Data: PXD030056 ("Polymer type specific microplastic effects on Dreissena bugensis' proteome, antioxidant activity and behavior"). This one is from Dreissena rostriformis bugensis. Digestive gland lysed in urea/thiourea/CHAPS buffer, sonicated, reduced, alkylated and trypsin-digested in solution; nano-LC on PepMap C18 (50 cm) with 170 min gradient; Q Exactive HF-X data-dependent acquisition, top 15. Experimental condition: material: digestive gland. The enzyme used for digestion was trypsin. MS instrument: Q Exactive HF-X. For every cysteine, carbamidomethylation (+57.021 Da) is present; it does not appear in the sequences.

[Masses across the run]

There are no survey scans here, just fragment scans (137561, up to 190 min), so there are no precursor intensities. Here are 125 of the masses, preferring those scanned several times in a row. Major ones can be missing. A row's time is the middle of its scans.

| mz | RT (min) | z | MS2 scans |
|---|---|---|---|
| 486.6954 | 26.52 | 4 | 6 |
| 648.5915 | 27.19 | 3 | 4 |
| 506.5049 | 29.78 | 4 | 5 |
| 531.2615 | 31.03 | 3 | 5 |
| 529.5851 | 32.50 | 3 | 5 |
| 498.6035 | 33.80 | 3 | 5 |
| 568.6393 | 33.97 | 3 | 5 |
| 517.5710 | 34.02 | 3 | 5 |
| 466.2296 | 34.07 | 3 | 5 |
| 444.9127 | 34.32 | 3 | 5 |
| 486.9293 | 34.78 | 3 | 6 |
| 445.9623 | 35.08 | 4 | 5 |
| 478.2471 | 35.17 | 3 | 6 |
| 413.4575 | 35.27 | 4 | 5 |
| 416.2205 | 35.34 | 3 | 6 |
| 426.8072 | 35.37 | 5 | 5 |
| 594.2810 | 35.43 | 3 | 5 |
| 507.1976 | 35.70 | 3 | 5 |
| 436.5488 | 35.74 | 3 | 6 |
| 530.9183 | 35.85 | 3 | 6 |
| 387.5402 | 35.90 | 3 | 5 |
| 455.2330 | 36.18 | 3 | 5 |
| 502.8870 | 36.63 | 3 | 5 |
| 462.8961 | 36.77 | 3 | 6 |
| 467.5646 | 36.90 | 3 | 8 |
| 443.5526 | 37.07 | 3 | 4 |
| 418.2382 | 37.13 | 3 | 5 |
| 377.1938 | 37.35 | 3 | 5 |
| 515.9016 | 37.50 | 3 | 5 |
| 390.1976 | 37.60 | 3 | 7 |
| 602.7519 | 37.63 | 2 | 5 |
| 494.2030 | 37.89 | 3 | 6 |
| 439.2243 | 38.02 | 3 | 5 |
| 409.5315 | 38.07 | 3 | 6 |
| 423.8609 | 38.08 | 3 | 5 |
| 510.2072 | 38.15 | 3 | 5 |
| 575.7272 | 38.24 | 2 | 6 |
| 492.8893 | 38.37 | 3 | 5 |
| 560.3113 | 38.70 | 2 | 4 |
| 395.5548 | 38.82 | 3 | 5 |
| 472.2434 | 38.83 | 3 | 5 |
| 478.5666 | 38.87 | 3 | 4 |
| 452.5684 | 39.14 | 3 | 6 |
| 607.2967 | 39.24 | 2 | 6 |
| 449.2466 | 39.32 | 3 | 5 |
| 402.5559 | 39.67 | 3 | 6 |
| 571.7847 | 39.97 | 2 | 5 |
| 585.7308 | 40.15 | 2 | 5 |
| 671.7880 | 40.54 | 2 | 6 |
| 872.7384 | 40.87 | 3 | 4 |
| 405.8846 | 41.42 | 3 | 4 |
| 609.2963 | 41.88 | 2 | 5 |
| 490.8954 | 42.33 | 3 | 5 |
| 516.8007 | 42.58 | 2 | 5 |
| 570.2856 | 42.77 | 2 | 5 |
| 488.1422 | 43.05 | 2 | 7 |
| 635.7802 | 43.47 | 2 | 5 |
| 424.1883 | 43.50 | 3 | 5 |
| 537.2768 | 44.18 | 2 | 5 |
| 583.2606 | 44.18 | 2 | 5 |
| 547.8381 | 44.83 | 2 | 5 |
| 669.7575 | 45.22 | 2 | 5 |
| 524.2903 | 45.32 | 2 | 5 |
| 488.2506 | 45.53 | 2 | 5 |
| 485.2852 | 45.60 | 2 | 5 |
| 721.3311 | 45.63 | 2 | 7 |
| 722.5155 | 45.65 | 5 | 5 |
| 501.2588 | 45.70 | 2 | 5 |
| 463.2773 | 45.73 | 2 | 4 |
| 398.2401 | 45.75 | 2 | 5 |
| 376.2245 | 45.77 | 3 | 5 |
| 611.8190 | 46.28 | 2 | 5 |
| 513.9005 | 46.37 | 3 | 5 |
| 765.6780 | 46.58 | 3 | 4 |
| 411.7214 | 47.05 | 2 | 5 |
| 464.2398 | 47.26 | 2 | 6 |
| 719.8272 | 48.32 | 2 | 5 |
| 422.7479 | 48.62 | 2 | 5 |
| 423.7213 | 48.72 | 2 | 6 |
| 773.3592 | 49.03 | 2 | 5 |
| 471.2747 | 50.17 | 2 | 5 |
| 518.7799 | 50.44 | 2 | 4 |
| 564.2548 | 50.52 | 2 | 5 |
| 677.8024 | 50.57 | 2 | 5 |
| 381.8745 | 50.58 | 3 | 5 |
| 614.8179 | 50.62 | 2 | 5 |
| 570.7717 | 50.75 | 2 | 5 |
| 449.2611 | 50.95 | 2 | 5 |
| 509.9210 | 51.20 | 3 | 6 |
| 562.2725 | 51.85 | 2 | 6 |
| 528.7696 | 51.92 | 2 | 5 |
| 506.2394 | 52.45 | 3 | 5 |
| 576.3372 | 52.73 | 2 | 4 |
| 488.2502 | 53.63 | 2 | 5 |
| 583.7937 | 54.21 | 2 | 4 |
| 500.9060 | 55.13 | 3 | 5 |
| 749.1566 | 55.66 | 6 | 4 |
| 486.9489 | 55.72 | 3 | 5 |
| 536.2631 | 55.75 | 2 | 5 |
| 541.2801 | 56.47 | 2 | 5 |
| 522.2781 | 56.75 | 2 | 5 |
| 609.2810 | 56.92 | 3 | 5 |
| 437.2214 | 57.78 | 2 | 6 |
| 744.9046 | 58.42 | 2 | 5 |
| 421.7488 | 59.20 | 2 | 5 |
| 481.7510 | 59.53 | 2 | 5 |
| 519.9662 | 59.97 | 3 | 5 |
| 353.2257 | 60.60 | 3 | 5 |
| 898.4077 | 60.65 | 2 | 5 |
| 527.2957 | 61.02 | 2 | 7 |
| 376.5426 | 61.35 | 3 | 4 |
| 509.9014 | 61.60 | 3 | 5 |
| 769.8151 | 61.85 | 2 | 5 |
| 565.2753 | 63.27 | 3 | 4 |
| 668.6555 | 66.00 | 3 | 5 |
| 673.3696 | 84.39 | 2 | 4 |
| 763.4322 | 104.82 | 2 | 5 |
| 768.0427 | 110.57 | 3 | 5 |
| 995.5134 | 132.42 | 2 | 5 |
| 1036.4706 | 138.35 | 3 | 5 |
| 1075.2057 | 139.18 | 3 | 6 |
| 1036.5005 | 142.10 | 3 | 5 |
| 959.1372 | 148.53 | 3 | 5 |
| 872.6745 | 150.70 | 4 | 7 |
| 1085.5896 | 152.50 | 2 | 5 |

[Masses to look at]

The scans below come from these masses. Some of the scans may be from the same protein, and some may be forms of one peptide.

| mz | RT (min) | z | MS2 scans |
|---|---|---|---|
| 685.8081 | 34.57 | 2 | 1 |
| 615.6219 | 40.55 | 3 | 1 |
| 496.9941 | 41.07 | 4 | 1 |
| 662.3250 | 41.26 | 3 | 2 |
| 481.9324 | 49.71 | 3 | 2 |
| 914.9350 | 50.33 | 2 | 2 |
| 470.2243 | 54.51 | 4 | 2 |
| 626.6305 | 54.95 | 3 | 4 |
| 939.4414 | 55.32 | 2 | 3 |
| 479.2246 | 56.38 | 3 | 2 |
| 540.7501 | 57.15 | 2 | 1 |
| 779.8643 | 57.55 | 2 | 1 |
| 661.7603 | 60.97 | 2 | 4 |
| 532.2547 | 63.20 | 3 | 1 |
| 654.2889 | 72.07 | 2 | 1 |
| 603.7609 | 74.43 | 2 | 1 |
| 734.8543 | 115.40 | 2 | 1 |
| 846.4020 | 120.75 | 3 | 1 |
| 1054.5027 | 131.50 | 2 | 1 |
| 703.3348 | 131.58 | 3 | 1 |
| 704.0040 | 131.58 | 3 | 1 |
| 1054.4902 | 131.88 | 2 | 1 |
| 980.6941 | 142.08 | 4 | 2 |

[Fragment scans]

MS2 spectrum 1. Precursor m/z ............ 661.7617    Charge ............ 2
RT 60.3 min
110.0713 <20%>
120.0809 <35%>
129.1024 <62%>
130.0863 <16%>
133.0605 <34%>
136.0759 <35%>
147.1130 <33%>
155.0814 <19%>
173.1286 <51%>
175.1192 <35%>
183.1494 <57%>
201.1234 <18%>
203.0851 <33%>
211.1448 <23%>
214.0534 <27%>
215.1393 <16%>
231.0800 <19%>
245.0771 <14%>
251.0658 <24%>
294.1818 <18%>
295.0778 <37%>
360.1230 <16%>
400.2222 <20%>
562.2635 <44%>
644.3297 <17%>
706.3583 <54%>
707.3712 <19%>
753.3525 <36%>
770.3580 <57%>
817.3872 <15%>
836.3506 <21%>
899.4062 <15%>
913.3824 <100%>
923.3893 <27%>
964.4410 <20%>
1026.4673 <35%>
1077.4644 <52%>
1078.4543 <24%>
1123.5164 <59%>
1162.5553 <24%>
Fragment annotation: none
Proposed sequence: not identified

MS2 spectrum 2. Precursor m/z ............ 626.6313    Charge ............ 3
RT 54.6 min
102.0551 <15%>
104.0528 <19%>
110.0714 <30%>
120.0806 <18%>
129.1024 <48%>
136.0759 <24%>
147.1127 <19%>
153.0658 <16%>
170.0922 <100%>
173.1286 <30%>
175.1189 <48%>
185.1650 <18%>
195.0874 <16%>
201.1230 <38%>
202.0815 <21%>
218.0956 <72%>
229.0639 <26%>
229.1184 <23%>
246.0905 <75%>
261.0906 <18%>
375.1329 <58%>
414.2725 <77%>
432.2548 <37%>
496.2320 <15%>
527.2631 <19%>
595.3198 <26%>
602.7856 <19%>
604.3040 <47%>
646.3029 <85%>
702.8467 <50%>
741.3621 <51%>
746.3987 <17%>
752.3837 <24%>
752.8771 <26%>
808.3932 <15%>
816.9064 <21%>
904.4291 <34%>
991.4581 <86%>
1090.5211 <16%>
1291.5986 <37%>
Fragment annotation:
991.4581  y_8
646.3029  y_11^2
246.0905  b_2
218.0956  a_2
375.1329  b_3
741.3621  y_6
702.8467  y_12^2
175.1189  y_1
604.3040  y_5
201.1230  internal IS
1291.5986  y_11
432.2548  y_3
904.4291  y_7
173.1286  internal IS-CO
110.0714  imm H
229.0639  b_2-NH3
136.0759  imm Y
752.3837  y_13^2
229.1184  internal EV
202.0815  internal SN
816.9064  y_14^2
104.0528  imm M
602.7856  y_10^2
261.0906  internal ME
1090.5211  y_9
195.0874  internal HG
808.3932  y_14-NH3^2
102.0551  imm E
496.2320  y_8^2
Proposed sequence: NMEVISNVSYHGDKER
Reliability: 99%

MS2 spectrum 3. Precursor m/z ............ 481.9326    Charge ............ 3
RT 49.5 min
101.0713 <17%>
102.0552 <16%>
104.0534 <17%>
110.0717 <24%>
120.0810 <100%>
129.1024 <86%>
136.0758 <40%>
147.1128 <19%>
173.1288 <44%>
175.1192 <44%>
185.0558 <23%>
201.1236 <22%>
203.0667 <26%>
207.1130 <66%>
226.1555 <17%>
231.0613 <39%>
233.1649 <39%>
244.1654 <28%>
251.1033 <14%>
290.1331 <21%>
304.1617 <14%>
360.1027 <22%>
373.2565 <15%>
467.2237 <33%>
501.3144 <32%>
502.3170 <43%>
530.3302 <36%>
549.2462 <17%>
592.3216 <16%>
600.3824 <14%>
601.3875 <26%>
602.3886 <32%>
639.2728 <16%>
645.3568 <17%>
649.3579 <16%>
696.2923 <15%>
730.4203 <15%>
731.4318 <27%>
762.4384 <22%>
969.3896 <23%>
Fragment annotation:
120.0810  imm F
129.1024  y_1-H2O
233.1649  a_2
244.1654  y_2
147.1128  y_1
226.1555  y_2-H2O
102.0552  imm E
592.3216  y_11^2
Proposed sequence: FLDEDGKLGPKPK
Reliability: 85%
Competing matches: GGGLPKGDLM[+15.9949]ELIK 5%

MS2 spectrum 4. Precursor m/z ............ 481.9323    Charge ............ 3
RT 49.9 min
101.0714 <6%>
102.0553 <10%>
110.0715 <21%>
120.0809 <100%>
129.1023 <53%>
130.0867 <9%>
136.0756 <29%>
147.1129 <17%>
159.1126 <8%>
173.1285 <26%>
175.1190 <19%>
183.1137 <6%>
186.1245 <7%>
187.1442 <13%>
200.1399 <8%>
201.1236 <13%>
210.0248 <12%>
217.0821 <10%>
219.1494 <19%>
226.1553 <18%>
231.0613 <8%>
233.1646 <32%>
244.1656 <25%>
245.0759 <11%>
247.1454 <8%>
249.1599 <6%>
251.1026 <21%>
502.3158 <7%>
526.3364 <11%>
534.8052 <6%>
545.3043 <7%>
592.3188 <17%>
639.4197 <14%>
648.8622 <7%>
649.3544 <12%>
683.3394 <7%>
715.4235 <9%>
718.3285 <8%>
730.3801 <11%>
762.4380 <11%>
Same precursor as scan 3 and at about the same time. Recurring here: that scan's y_1, y_2 and y_11^2.
Fragment annotation:
120.0809  imm F
129.1023  y_1-H2O
233.1646  a_2
244.1656  y_2
226.1553  y_2-H2O
147.1129  y_1
592.3188  y_11^2
639.4197  y_6
526.3364  y_5
102.0553  imm E
130.0867  y_1-NH3
648.8622  y_12^2
534.8052  y_10^2
Proposed sequence: FLDEDGKLGPKPK
Reliability: 99%

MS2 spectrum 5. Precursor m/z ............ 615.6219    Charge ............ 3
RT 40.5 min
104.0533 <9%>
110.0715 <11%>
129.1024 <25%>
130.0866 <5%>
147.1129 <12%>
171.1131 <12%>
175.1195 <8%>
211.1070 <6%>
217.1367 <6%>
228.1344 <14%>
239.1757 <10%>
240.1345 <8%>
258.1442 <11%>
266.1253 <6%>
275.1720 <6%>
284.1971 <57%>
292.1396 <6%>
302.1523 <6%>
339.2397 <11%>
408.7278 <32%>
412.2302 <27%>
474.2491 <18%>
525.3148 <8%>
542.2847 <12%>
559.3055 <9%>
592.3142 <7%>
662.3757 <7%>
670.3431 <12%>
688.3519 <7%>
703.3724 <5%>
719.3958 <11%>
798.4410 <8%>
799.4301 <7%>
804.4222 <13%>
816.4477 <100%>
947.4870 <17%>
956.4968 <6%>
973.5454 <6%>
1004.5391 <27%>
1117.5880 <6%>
Fragment annotation:
104.0533  imm M
175.1195  y_1
592.3142  y_11^2
956.4968  y_9
Proposed sequence: EQM[+15.9949]EQARPAEQLEGGR
Reliability: 60%
Competing matches: QVEEFATFGDMSDIQK 15%; something else 25%
Further peaks fit a co-eluting peptide: IGIMPGHIHQK [z=2] - y_1 147.1129, b_2 171.1131, y_2 275.1720, b_3 284.1971, y_3 412.2302, y_4 525.3148, y_5 662.3757, y_6 719.3958, y_7 816.4477, y_8 947.4870, y_10 1117.5880

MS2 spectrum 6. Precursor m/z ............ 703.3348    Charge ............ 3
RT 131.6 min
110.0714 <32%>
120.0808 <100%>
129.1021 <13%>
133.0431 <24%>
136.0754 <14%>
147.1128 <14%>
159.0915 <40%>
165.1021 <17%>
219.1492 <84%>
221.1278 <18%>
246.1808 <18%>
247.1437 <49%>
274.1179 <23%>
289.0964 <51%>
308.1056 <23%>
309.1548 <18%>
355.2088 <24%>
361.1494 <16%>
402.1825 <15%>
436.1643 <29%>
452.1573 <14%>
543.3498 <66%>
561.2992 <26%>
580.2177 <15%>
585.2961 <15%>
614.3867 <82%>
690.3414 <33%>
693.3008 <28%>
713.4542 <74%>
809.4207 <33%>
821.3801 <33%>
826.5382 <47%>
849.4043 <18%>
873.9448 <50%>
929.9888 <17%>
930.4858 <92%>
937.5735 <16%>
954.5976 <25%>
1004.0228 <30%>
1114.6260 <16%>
Fragment annotation:
120.0808  imm F
159.0915  imm W
821.3801  y_7
690.3414  y_6
561.2992  y_5
133.0431  imm C(cam)
402.1825  y_7-H2O^2
Proposed sequence: IVFCQPIDAGWMEGTVER
Reliability: 60%
Competing matches: something else 40%

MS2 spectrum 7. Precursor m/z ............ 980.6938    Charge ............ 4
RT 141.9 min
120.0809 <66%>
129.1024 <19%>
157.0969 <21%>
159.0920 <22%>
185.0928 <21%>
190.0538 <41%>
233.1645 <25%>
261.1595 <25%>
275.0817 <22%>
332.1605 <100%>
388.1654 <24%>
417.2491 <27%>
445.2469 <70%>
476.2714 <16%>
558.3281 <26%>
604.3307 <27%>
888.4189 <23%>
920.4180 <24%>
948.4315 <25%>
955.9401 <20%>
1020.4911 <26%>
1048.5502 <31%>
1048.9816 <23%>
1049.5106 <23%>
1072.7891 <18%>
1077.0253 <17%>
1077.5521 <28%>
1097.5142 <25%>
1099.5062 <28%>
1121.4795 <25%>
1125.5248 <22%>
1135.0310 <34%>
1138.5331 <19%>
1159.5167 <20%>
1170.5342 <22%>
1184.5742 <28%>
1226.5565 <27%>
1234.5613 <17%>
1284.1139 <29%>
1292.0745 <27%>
Fragment annotation: none
Proposed sequence: unknown

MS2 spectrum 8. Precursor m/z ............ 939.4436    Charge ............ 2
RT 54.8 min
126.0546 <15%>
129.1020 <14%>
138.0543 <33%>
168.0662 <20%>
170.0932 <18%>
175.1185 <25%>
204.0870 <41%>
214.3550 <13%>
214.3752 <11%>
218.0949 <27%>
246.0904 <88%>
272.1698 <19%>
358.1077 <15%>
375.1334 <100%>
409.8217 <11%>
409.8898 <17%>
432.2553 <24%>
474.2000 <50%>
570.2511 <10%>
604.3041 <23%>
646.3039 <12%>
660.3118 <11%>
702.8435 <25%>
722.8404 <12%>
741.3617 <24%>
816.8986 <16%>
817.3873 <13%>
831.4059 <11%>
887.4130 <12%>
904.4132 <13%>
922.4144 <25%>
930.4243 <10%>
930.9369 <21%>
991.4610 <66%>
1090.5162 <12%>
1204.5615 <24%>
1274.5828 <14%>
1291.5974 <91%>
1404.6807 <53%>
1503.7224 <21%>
Same neutral mass as scan 2, at another charge and at about the same time. Recurring here: scan 2's y_6, y_7, y_8, y_9, y_11, y_11^2, y_12^2 and y_14^2.
Fragment annotation:
375.1334  b_3
1291.5974  y_11
246.0904  b_2
991.4610  y_8
1404.6807  y_12
474.2000  b_4
218.0949  a_2
175.1185  y_1
702.8435  y_12^2
741.3617  y_6
1204.5615  y_10
432.2553  y_3
604.3041  y_5
930.9369  p-NH3^2
816.8986  y_14^2
358.1077  b_3-NH3
1274.5828  b_11
904.4132  y_7
646.3039  y_11^2
1090.5162  y_9
570.2511  b_5-NH3
Proposed sequence: NMEVISNVSYHGDKER
Reliability: 99%

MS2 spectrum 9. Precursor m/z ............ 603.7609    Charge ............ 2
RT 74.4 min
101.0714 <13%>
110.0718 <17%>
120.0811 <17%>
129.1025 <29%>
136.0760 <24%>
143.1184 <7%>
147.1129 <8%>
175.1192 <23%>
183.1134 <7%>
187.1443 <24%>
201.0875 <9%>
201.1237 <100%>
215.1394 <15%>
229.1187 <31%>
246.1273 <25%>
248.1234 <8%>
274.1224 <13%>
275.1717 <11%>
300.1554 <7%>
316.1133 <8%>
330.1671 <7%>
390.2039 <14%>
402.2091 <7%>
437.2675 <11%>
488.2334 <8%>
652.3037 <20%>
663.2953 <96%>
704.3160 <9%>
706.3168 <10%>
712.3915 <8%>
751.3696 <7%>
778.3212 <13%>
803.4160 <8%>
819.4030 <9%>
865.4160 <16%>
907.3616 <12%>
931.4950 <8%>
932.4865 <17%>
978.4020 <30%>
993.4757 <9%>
Fragment annotation:
201.1237  a_2
663.2953  y_5
229.1187  b_2
978.4020  y_8
175.1192  y_1
778.3212  y_6
907.3616  y_7
201.0875  internal AE
316.1133  internal AED
300.1554  b_3
Proposed sequence: DIAEDPEMMR
Reliability: 99%

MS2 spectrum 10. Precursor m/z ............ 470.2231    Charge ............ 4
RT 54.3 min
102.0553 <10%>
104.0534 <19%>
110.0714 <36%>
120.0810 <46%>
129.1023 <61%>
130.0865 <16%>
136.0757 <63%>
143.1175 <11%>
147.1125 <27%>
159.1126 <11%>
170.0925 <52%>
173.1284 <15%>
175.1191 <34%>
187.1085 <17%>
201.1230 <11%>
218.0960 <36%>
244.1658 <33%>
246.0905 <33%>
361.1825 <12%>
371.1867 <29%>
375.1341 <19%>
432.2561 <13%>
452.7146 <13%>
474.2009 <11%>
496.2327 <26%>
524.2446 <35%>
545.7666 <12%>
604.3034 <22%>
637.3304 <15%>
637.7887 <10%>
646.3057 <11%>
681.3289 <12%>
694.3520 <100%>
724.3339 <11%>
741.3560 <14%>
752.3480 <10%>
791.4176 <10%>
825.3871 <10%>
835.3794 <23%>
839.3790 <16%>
Same neutral mass as scan 2, at another charge and at about the same time. The peaks in common include that scan's b_2, b_3, y_1, y_3, y_5, y_6, y_8^2 and y_11^2.
Fragment annotation:
136.0757  imm Y
218.0960  a_2
110.0714  imm H
175.1191  y_1
246.0905  b_2
371.1867  y_6^2
496.2327  y_8^2
604.3034  y_5
375.1341  b_3
104.0534  imm M
187.1085  internal VS
173.1284  internal IS-CO
741.3560  y_6
432.2561  y_3
452.7146  y_7^2
545.7666  y_9^2
159.1126  internal VS-CO
474.2009  b_4
724.3339  y_6-NH3
646.3057  y_11^2
201.1230  internal IS
102.0553  imm E
637.7887  b_11^2
Proposed sequence: NMEVISNVSYHGDKER
Reliability: 99%

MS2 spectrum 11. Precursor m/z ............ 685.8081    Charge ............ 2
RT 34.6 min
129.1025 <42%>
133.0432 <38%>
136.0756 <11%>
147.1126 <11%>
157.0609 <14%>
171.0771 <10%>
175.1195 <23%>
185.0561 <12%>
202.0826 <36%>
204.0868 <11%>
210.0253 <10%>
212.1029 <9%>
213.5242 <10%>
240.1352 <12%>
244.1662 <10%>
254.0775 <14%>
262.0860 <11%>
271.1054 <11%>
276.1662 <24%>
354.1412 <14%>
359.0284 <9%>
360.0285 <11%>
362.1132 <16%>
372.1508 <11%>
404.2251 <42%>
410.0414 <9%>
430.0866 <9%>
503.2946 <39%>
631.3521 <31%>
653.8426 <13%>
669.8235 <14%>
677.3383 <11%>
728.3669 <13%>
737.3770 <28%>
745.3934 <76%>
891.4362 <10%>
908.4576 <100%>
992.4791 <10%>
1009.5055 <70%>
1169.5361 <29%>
Fragment annotation: none
Proposed sequence: not identified

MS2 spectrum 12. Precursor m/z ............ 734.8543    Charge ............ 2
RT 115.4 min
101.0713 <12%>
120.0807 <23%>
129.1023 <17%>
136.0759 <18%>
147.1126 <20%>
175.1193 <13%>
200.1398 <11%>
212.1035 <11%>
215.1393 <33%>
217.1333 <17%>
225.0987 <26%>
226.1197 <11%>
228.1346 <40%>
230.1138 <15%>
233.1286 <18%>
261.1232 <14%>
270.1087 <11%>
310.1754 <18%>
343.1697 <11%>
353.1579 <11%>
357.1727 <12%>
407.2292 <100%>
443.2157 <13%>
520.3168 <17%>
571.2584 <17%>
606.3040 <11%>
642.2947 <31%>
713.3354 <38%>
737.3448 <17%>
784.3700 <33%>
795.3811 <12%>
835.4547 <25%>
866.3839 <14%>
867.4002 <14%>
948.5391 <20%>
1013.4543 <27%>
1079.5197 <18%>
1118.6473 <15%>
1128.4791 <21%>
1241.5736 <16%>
Fragment annotation:
228.1346  b_2
1013.4543  y_8
120.0807  imm F
1128.4791  y_9
737.3448  y_6
1241.5736  y_10
866.3839  y_7
175.1193  y_1
101.0713  imm Q
200.1398  a_2
606.3040  y_5
Proposed sequence: INLDFEMAQMTR
Reliability: 90%

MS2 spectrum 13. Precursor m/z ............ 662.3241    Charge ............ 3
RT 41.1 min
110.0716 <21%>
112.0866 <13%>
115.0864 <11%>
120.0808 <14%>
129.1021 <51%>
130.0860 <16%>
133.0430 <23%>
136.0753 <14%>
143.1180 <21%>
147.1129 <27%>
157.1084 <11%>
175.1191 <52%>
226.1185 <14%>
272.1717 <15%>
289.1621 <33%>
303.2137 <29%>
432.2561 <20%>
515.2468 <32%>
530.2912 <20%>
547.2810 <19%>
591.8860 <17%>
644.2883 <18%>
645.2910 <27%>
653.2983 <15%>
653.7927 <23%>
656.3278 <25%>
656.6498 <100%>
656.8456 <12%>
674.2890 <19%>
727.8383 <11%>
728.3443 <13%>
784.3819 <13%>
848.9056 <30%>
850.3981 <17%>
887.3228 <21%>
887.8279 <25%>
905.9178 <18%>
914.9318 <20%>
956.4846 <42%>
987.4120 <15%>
Fragment annotation:
656.6498  p-NH3^3
175.1191  y_1
956.4846  y_9
289.1621  y_3
515.2468  b_8^2
848.9056  b_14^2
656.3278  p-H2O^3
914.9318  y_16^2
674.2890  b_5
905.9178  b_16^2
850.3981  y_15^2
728.3443  b_12^2 13C
112.0866  imm R-NH3
784.3819  b_13^2
157.1084  y_1-H2O
727.8383  b_12^2
Proposed sequence: REQMEQARPAEQLEGGR
Reliability: 99%

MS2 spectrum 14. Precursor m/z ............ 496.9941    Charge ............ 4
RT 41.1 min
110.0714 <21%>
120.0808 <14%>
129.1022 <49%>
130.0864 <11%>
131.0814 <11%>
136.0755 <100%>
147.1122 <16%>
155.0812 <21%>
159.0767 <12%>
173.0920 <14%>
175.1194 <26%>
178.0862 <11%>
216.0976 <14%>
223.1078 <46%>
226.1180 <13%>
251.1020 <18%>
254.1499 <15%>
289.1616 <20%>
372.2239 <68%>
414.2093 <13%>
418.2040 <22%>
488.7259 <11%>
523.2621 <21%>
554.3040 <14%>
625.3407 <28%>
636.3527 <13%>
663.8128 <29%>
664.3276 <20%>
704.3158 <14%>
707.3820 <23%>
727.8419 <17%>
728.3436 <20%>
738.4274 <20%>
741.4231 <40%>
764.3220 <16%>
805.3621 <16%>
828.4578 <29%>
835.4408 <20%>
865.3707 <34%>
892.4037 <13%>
The same neutral mass as scan 13, in a different charge state and at about the same time. Shared peaks include scan 13's b_12^2, y_1 and y_3.
Fragment annotation:
663.8128  b_11^2
175.1194  y_1
418.2040  y_4
523.2621  b_13^3
289.1616  y_3
728.3436  b_12^2 13C
727.8419  b_12^2
414.2093  b_3
Proposed sequence: REQMEQARPAEQLEGGR
Reliability: 90%

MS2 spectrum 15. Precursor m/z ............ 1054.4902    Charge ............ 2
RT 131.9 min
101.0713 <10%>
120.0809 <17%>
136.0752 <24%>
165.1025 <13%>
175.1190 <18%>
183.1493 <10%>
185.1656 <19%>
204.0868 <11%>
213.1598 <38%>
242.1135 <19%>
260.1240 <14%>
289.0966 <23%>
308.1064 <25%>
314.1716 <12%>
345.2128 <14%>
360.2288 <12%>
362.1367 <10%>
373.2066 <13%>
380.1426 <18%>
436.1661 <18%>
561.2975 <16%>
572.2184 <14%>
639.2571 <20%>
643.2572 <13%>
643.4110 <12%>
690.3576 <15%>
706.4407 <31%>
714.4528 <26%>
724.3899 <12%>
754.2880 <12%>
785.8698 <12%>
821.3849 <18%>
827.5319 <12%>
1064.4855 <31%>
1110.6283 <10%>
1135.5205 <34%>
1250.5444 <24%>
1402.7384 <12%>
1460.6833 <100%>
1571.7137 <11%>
Fragment annotation:
1460.6833  y_13
213.1598  b_2
1135.5205  y_10
1064.4855  y_9
308.1064  internal FC
1250.5444  y_11
289.0966  internal CQ
185.1656  a_2
821.3849  y_7
436.1661  internal FCQ
175.1190  y_1
120.0809  imm F
561.2975  y_5
360.2288  b_3
785.8698  y_14-H2O^2
1571.7137  y_14-NH3
101.0713  imm Q
Proposed sequence: IVFCQPIDAGWMEGTVER
Reliability: 90%

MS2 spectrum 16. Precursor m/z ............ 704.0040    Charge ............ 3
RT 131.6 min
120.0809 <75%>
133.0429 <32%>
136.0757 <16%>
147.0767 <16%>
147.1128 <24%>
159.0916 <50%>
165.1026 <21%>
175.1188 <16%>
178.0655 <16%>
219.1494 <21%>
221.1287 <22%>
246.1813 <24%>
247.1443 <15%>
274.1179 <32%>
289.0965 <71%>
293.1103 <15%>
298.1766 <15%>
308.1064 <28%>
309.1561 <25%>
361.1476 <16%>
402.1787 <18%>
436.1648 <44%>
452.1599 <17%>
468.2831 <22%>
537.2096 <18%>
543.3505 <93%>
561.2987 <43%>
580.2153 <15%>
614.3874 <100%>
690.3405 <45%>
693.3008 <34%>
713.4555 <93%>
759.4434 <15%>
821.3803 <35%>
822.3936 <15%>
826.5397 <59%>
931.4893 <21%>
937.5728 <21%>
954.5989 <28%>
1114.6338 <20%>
Fragment annotation:
120.0809  imm F
159.0916  imm W
690.3405  y_6
436.1648  internal FCQ
561.2987  y_5
821.3803  y_7
133.0429  imm C(cam)
175.1188  y_1
Proposed sequence: IVFCQPIDAGWMEGTVER with an M+2 precursor
Reliability: 60%
Competing matches: something else 40%

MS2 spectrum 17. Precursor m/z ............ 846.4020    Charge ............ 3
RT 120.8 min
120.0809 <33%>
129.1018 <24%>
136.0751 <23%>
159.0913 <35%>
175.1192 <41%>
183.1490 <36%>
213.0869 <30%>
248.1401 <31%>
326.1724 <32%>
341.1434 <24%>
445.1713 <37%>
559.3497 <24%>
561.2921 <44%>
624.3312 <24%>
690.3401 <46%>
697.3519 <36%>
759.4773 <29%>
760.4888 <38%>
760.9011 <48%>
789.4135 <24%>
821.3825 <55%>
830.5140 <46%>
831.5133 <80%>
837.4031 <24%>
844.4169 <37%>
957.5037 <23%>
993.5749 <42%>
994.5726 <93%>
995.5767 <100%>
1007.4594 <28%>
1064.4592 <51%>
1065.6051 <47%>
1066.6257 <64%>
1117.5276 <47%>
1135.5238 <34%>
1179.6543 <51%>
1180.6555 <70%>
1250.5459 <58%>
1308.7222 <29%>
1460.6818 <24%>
Compared with scan 15, the neutral mass is about 429.22 Da heavier. The peaks in common include scan 15's y_1, y_7, y_10, y_11 and y_13.
Fragment annotation:
1250.5459  y_11
821.3825  y_7
690.3401  y_6
175.1192  y_1
159.0913  imm W
1135.5238  y_10
120.0809  imm F
326.1724  internal PID
1007.4594  y_8
789.4135  b_7
624.3312  b_6-H2O
1460.6818  y_13
Proposed sequence: EGDKIVFCQPIDAGWMEGTVER
Reliability: 90%

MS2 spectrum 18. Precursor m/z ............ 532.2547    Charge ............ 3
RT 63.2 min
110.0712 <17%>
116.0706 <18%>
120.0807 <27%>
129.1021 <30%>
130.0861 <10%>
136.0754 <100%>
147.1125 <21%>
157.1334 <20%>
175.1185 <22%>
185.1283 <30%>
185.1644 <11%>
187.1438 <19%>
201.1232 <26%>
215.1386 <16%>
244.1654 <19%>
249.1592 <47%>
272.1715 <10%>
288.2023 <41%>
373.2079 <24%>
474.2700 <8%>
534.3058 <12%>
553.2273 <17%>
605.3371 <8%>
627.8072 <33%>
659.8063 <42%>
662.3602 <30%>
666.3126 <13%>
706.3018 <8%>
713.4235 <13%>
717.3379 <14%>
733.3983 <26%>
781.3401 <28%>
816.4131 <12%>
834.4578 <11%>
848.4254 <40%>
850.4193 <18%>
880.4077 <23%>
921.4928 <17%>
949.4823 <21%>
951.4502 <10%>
Fragment annotation:
136.0754  imm Y
129.1021  y_1-H2O
147.1125  y_1
110.0712  imm H
666.3126  b_12^2
130.0861  y_1-NH3
706.3018  y_6
Proposed sequence: NMEVISNVSYHGDK with an M+2 precursor
Reliability: 35%
Competing matches: something else 65%

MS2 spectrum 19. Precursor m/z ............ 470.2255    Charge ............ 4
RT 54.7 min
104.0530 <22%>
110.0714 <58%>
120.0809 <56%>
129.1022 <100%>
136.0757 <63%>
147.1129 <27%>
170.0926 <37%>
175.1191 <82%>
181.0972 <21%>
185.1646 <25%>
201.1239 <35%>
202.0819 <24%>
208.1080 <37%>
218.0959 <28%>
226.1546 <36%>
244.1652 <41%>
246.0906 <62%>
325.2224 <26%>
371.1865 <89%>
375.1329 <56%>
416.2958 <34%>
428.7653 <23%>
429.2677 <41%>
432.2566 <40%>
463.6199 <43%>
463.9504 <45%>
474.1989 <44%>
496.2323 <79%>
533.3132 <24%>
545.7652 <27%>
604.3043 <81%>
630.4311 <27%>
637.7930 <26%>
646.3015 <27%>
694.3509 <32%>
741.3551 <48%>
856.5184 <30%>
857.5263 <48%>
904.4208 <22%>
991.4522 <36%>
Same neutral mass as scan 8, at another charge and at about the same time. The peaks in common include scan 8's b_4, y_1, y_3, y_5, y_6, y_7, y_8 and y_11^2.
Fragment annotation:
371.1865  y_6^2
175.1191  y_1
604.3043  y_5
496.2323  y_8^2
136.0757  imm Y
246.0906  b_2
110.0714  imm H
375.1329  b_3
741.3551  y_6
474.1989  b_4
432.2566  y_3
991.4522  y_8
201.1239  internal IS
218.0959  a_2
646.3015  y_11^2
545.7652  y_9^2
637.7930  b_11^2
202.0819  internal SN
904.4208  y_7
104.0530  imm M
Proposed sequence: NMEVISNVSYHGDKER
Reliability: 99%

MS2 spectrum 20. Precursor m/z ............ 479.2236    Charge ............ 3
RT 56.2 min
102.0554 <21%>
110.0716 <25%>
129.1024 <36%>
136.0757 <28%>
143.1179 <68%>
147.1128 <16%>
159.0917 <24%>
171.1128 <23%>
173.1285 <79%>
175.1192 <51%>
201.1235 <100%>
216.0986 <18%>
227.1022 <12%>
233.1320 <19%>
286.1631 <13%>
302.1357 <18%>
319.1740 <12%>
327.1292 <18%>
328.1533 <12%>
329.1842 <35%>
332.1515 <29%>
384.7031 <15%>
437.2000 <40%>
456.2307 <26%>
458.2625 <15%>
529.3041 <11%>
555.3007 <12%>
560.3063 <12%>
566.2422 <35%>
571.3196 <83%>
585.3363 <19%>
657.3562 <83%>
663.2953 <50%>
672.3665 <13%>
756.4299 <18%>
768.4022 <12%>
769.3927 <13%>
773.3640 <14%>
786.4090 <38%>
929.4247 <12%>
Compared with scan 9, the neutral mass is about 229.14 Da heavier. The peaks in common include that scan's y_1 and y_5. Moved by the same mass: that scan's b_2 to 458.2625 (b_4 here).
Fragment annotation:
175.1192  y_1
663.2953  y_5
437.2000  y_3
566.2422  y_4
332.1515  y_5^2
102.0554  imm E
458.2625  b_4
773.3640  b_7
328.1533  b_3-NH3
Proposed sequence: KTDIAEDPEMMR
Reliability: 99%

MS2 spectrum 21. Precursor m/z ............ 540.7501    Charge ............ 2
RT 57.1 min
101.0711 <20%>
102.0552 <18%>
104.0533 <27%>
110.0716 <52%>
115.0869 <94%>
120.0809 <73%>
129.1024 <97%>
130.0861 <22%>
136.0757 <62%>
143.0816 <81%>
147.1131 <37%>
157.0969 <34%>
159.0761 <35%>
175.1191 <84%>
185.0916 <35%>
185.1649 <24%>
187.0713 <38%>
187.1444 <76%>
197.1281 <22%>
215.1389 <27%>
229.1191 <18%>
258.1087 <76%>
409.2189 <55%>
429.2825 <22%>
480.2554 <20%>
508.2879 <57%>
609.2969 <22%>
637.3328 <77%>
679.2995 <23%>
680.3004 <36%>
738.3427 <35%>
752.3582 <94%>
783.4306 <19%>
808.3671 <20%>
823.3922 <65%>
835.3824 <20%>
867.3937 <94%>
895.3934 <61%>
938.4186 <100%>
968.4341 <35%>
Fragment annotation:
938.4186  y_8
752.3582  y_6
115.0869  a_2
175.1191  y_1
143.0816  b_2
637.3328  y_5
258.1087  b_3
120.0809  imm F
823.3922  y_7
508.2879  y_4
409.2189  y_3
187.0713  internal AD
159.0761  internal AD-CO
102.0552  imm E
229.1191  internal EV
Proposed sequence: AADADEVSFR
Reliability: 99%

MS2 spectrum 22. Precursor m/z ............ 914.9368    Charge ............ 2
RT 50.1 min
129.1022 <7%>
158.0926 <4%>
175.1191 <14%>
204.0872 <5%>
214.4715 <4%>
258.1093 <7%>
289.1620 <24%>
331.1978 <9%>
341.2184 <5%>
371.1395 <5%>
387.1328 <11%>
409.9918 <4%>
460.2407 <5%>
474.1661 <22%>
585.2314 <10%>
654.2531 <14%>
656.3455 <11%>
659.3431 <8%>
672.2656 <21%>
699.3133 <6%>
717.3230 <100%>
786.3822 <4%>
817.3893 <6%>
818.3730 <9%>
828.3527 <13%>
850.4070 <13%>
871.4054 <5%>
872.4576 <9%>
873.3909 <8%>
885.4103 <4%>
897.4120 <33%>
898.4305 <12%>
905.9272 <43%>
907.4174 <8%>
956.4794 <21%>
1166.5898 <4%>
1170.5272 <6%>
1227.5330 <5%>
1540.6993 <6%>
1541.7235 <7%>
Relative to scan 13, the neutral mass is about 156.09 Da lighter. Shared peaks include scan 13's y_1, y_3, y_9 and y_15^2.
Fragment annotation:
905.9272  p-H2O^2
289.1620  y_3
956.4794  y_9
175.1191  y_1
850.4070  y_15^2
656.3455  y_12^2
659.3431  y_6
873.3909  b_7
258.1093  b_2
1540.6993  b_13
1170.5272  b_10
371.1395  b_3-H2O
158.0926  y_1-NH3
1166.5898  y_11-NH3
786.3822  y_14^2
Proposed sequence: EQMEQARPAEQLEGGR
Reliability: 90%

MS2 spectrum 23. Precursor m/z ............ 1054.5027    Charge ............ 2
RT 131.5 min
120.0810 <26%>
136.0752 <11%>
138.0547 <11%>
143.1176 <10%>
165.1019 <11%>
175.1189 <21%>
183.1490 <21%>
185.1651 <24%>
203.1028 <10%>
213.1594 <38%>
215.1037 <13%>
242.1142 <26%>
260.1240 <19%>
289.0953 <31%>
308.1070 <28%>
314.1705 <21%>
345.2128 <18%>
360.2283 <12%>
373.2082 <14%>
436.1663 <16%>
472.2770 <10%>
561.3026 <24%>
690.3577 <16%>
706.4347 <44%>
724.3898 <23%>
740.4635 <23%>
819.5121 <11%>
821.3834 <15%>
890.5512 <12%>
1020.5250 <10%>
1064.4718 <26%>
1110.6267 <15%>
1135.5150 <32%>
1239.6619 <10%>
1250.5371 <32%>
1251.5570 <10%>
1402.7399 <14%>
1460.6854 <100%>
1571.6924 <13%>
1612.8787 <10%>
Same precursor as scan 15 and at about the same time. Recurring here: that scan's b_3, y_1, y_5, y_7, y_9, y_10, y_11 and y_13.
Fragment annotation:
1460.6854  y_13
213.1594  b_2
1135.5150  y_10
1250.5371  y_11
289.0953  internal CQ
308.1070  internal FC
120.0810  imm F
1064.4718  y_9
185.1651  a_2
561.3026  y_5
175.1189  y_1
436.1663  internal FCQ
821.3834  y_7
360.2283  b_3
Proposed sequence: IVFCQPIDAGWMEGTVER
Reliability: 99%

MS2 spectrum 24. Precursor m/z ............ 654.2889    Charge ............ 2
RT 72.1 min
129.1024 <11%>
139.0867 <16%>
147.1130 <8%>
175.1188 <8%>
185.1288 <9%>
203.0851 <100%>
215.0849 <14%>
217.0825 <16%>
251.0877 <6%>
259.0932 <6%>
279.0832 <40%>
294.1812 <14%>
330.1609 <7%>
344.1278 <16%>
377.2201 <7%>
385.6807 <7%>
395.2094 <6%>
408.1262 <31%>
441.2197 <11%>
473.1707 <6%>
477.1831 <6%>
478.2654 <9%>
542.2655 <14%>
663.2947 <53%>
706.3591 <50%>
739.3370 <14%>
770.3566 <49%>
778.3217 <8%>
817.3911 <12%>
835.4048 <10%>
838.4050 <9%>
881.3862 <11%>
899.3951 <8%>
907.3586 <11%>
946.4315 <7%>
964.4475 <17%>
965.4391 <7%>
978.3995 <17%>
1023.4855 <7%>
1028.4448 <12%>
Relative to scan 9, this peptide measures about 101.06 Da heavier. Shared peaks include that scan's y_1, y_5, y_6, y_7 and y_8.
Fragment annotation:
663.2947  y_5
978.3995  y_8
217.0825  b_2
907.3586  y_7
175.1188  y_1
778.3217  y_6
Proposed sequence: TDIAEDPEMMR
Reliability: 90%
Further peaks fit a co-eluting peptide: M[+15.9949]MEEPMTM[+15.9949]FK [z=2] - y_1 147.1130, b_2 279.0832, y_2 294.1812, b_3 408.1262, y_3 441.2197, y_4 542.2655, y_6 770.3566, y_7 899.3951, y_8 1028.4448

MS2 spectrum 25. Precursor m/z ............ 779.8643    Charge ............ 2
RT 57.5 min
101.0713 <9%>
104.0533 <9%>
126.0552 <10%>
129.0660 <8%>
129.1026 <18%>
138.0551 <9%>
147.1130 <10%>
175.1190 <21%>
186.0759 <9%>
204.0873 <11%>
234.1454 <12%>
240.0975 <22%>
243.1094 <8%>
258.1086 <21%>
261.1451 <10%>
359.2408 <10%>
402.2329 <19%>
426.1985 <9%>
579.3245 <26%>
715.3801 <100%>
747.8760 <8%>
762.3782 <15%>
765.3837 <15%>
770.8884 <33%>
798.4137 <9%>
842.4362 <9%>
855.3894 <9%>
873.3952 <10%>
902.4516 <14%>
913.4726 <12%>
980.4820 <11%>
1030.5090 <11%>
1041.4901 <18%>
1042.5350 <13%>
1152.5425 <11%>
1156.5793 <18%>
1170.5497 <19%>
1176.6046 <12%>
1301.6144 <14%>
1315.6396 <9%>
Fragment annotation:
240.0975  b_2-H2O
258.1086  b_2
1041.4901  b_9
1301.6144  y_11
913.4726  y_8
261.1451  y_2
873.3952  b_7
842.4362  y_7
101.0713  imm Q
104.0533  imm M
426.1985  internal PAEQ
Proposed sequence: EQMEQARPAEQLE
Reliability: 99%

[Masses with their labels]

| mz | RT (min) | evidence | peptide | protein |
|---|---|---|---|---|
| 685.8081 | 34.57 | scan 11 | unassigned | - |
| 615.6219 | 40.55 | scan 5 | EQM[+15.9949]EQARPAEQLEGGR (uncertain) | Uncharacterized protein (A0A9D3YKZ8), if the peptide is right |
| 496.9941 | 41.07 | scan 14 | REQMEQARPAEQLEGGR | Uncharacterized protein (A0A9D3YKZ8) |
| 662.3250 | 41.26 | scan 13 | REQMEQARPAEQLEGGR | Uncharacterized protein (A0A9D3YKZ8) |
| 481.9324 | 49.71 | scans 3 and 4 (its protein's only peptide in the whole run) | FLDEDGKLGPKPK | Cytochrome P450 (A0A9D4L263) (rests on one peptide) |
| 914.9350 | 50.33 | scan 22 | EQMEQARPAEQLEGGR | Uncharacterized protein (A0A9D3YKZ8) |
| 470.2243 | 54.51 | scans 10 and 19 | NMEVISNVSYHGDKER | Uncharacterized protein (A0A9D3YKZ8) |
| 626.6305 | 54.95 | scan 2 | NMEVISNVSYHGDKER | Uncharacterized protein (A0A9D3YKZ8) |
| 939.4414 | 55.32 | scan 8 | NMEVISNVSYHGDKER | Uncharacterized protein (A0A9D3YKZ8) |
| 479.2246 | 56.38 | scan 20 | KTDIAEDPEMMR | Uncharacterized protein (A0A9D3YKZ8) |
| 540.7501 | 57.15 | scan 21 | AADADEVSFR | Uncharacterized protein (A0A9D3YKZ8) |
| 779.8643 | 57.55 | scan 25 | EQMEQARPAEQLE | Uncharacterized protein (A0A9D3YKZ8) |
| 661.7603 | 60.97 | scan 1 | unassigned | - |
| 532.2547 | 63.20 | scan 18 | NMEVISNVSYHGDK with an M+2 precursor (only a guess) | Uncharacterized protein (A0A9D3YKZ8), if the peptide is right |
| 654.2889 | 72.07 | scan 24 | TDIAEDPEMMR | Uncharacterized protein (A0A9D3YKZ8) |
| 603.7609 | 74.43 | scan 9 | DIAEDPEMMR | Uncharacterized protein (A0A9D3YKZ8) |
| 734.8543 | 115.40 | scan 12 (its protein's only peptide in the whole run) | INLDFEMAQMTR | DZIP3-like HEPN domain-containing protein (A0A9D4IFE0) (rests on one peptide) |
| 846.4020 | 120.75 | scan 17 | EGDKIVFCQPIDAGWMEGTVER | Uncharacterized protein (A0A9D3YKZ8) |
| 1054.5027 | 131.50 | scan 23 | IVFCQPIDAGWMEGTVER | Uncharacterized protein (A0A9D3YKZ8) |
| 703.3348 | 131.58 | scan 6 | IVFCQPIDAGWMEGTVER (uncertain) | Uncharacterized protein (A0A9D3YKZ8), if the peptide is right |
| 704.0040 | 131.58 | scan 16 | IVFCQPIDAGWMEGTVER with an M+2 precursor (uncertain) | Uncharacterized protein (A0A9D3YKZ8), if the peptide is right |
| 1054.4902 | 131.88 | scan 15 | IVFCQPIDAGWMEGTVER | Uncharacterized protein (A0A9D3YKZ8) |
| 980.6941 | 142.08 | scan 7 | unassigned | - |

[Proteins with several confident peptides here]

- Scans 2, 8, 9, 10, 13, 14, 15, 17, 19, 20, 21, 22, 23, 24 and 25: 10 peptides of Uncharacterized protein (DPMN_075698, A0A9D3YKZ8, Dreissena polymorpha). These scans cover residues 98-109, 113-145 and 280-311 of its 327 residues. Scans 5, 6, 16 and 18 may belong here too.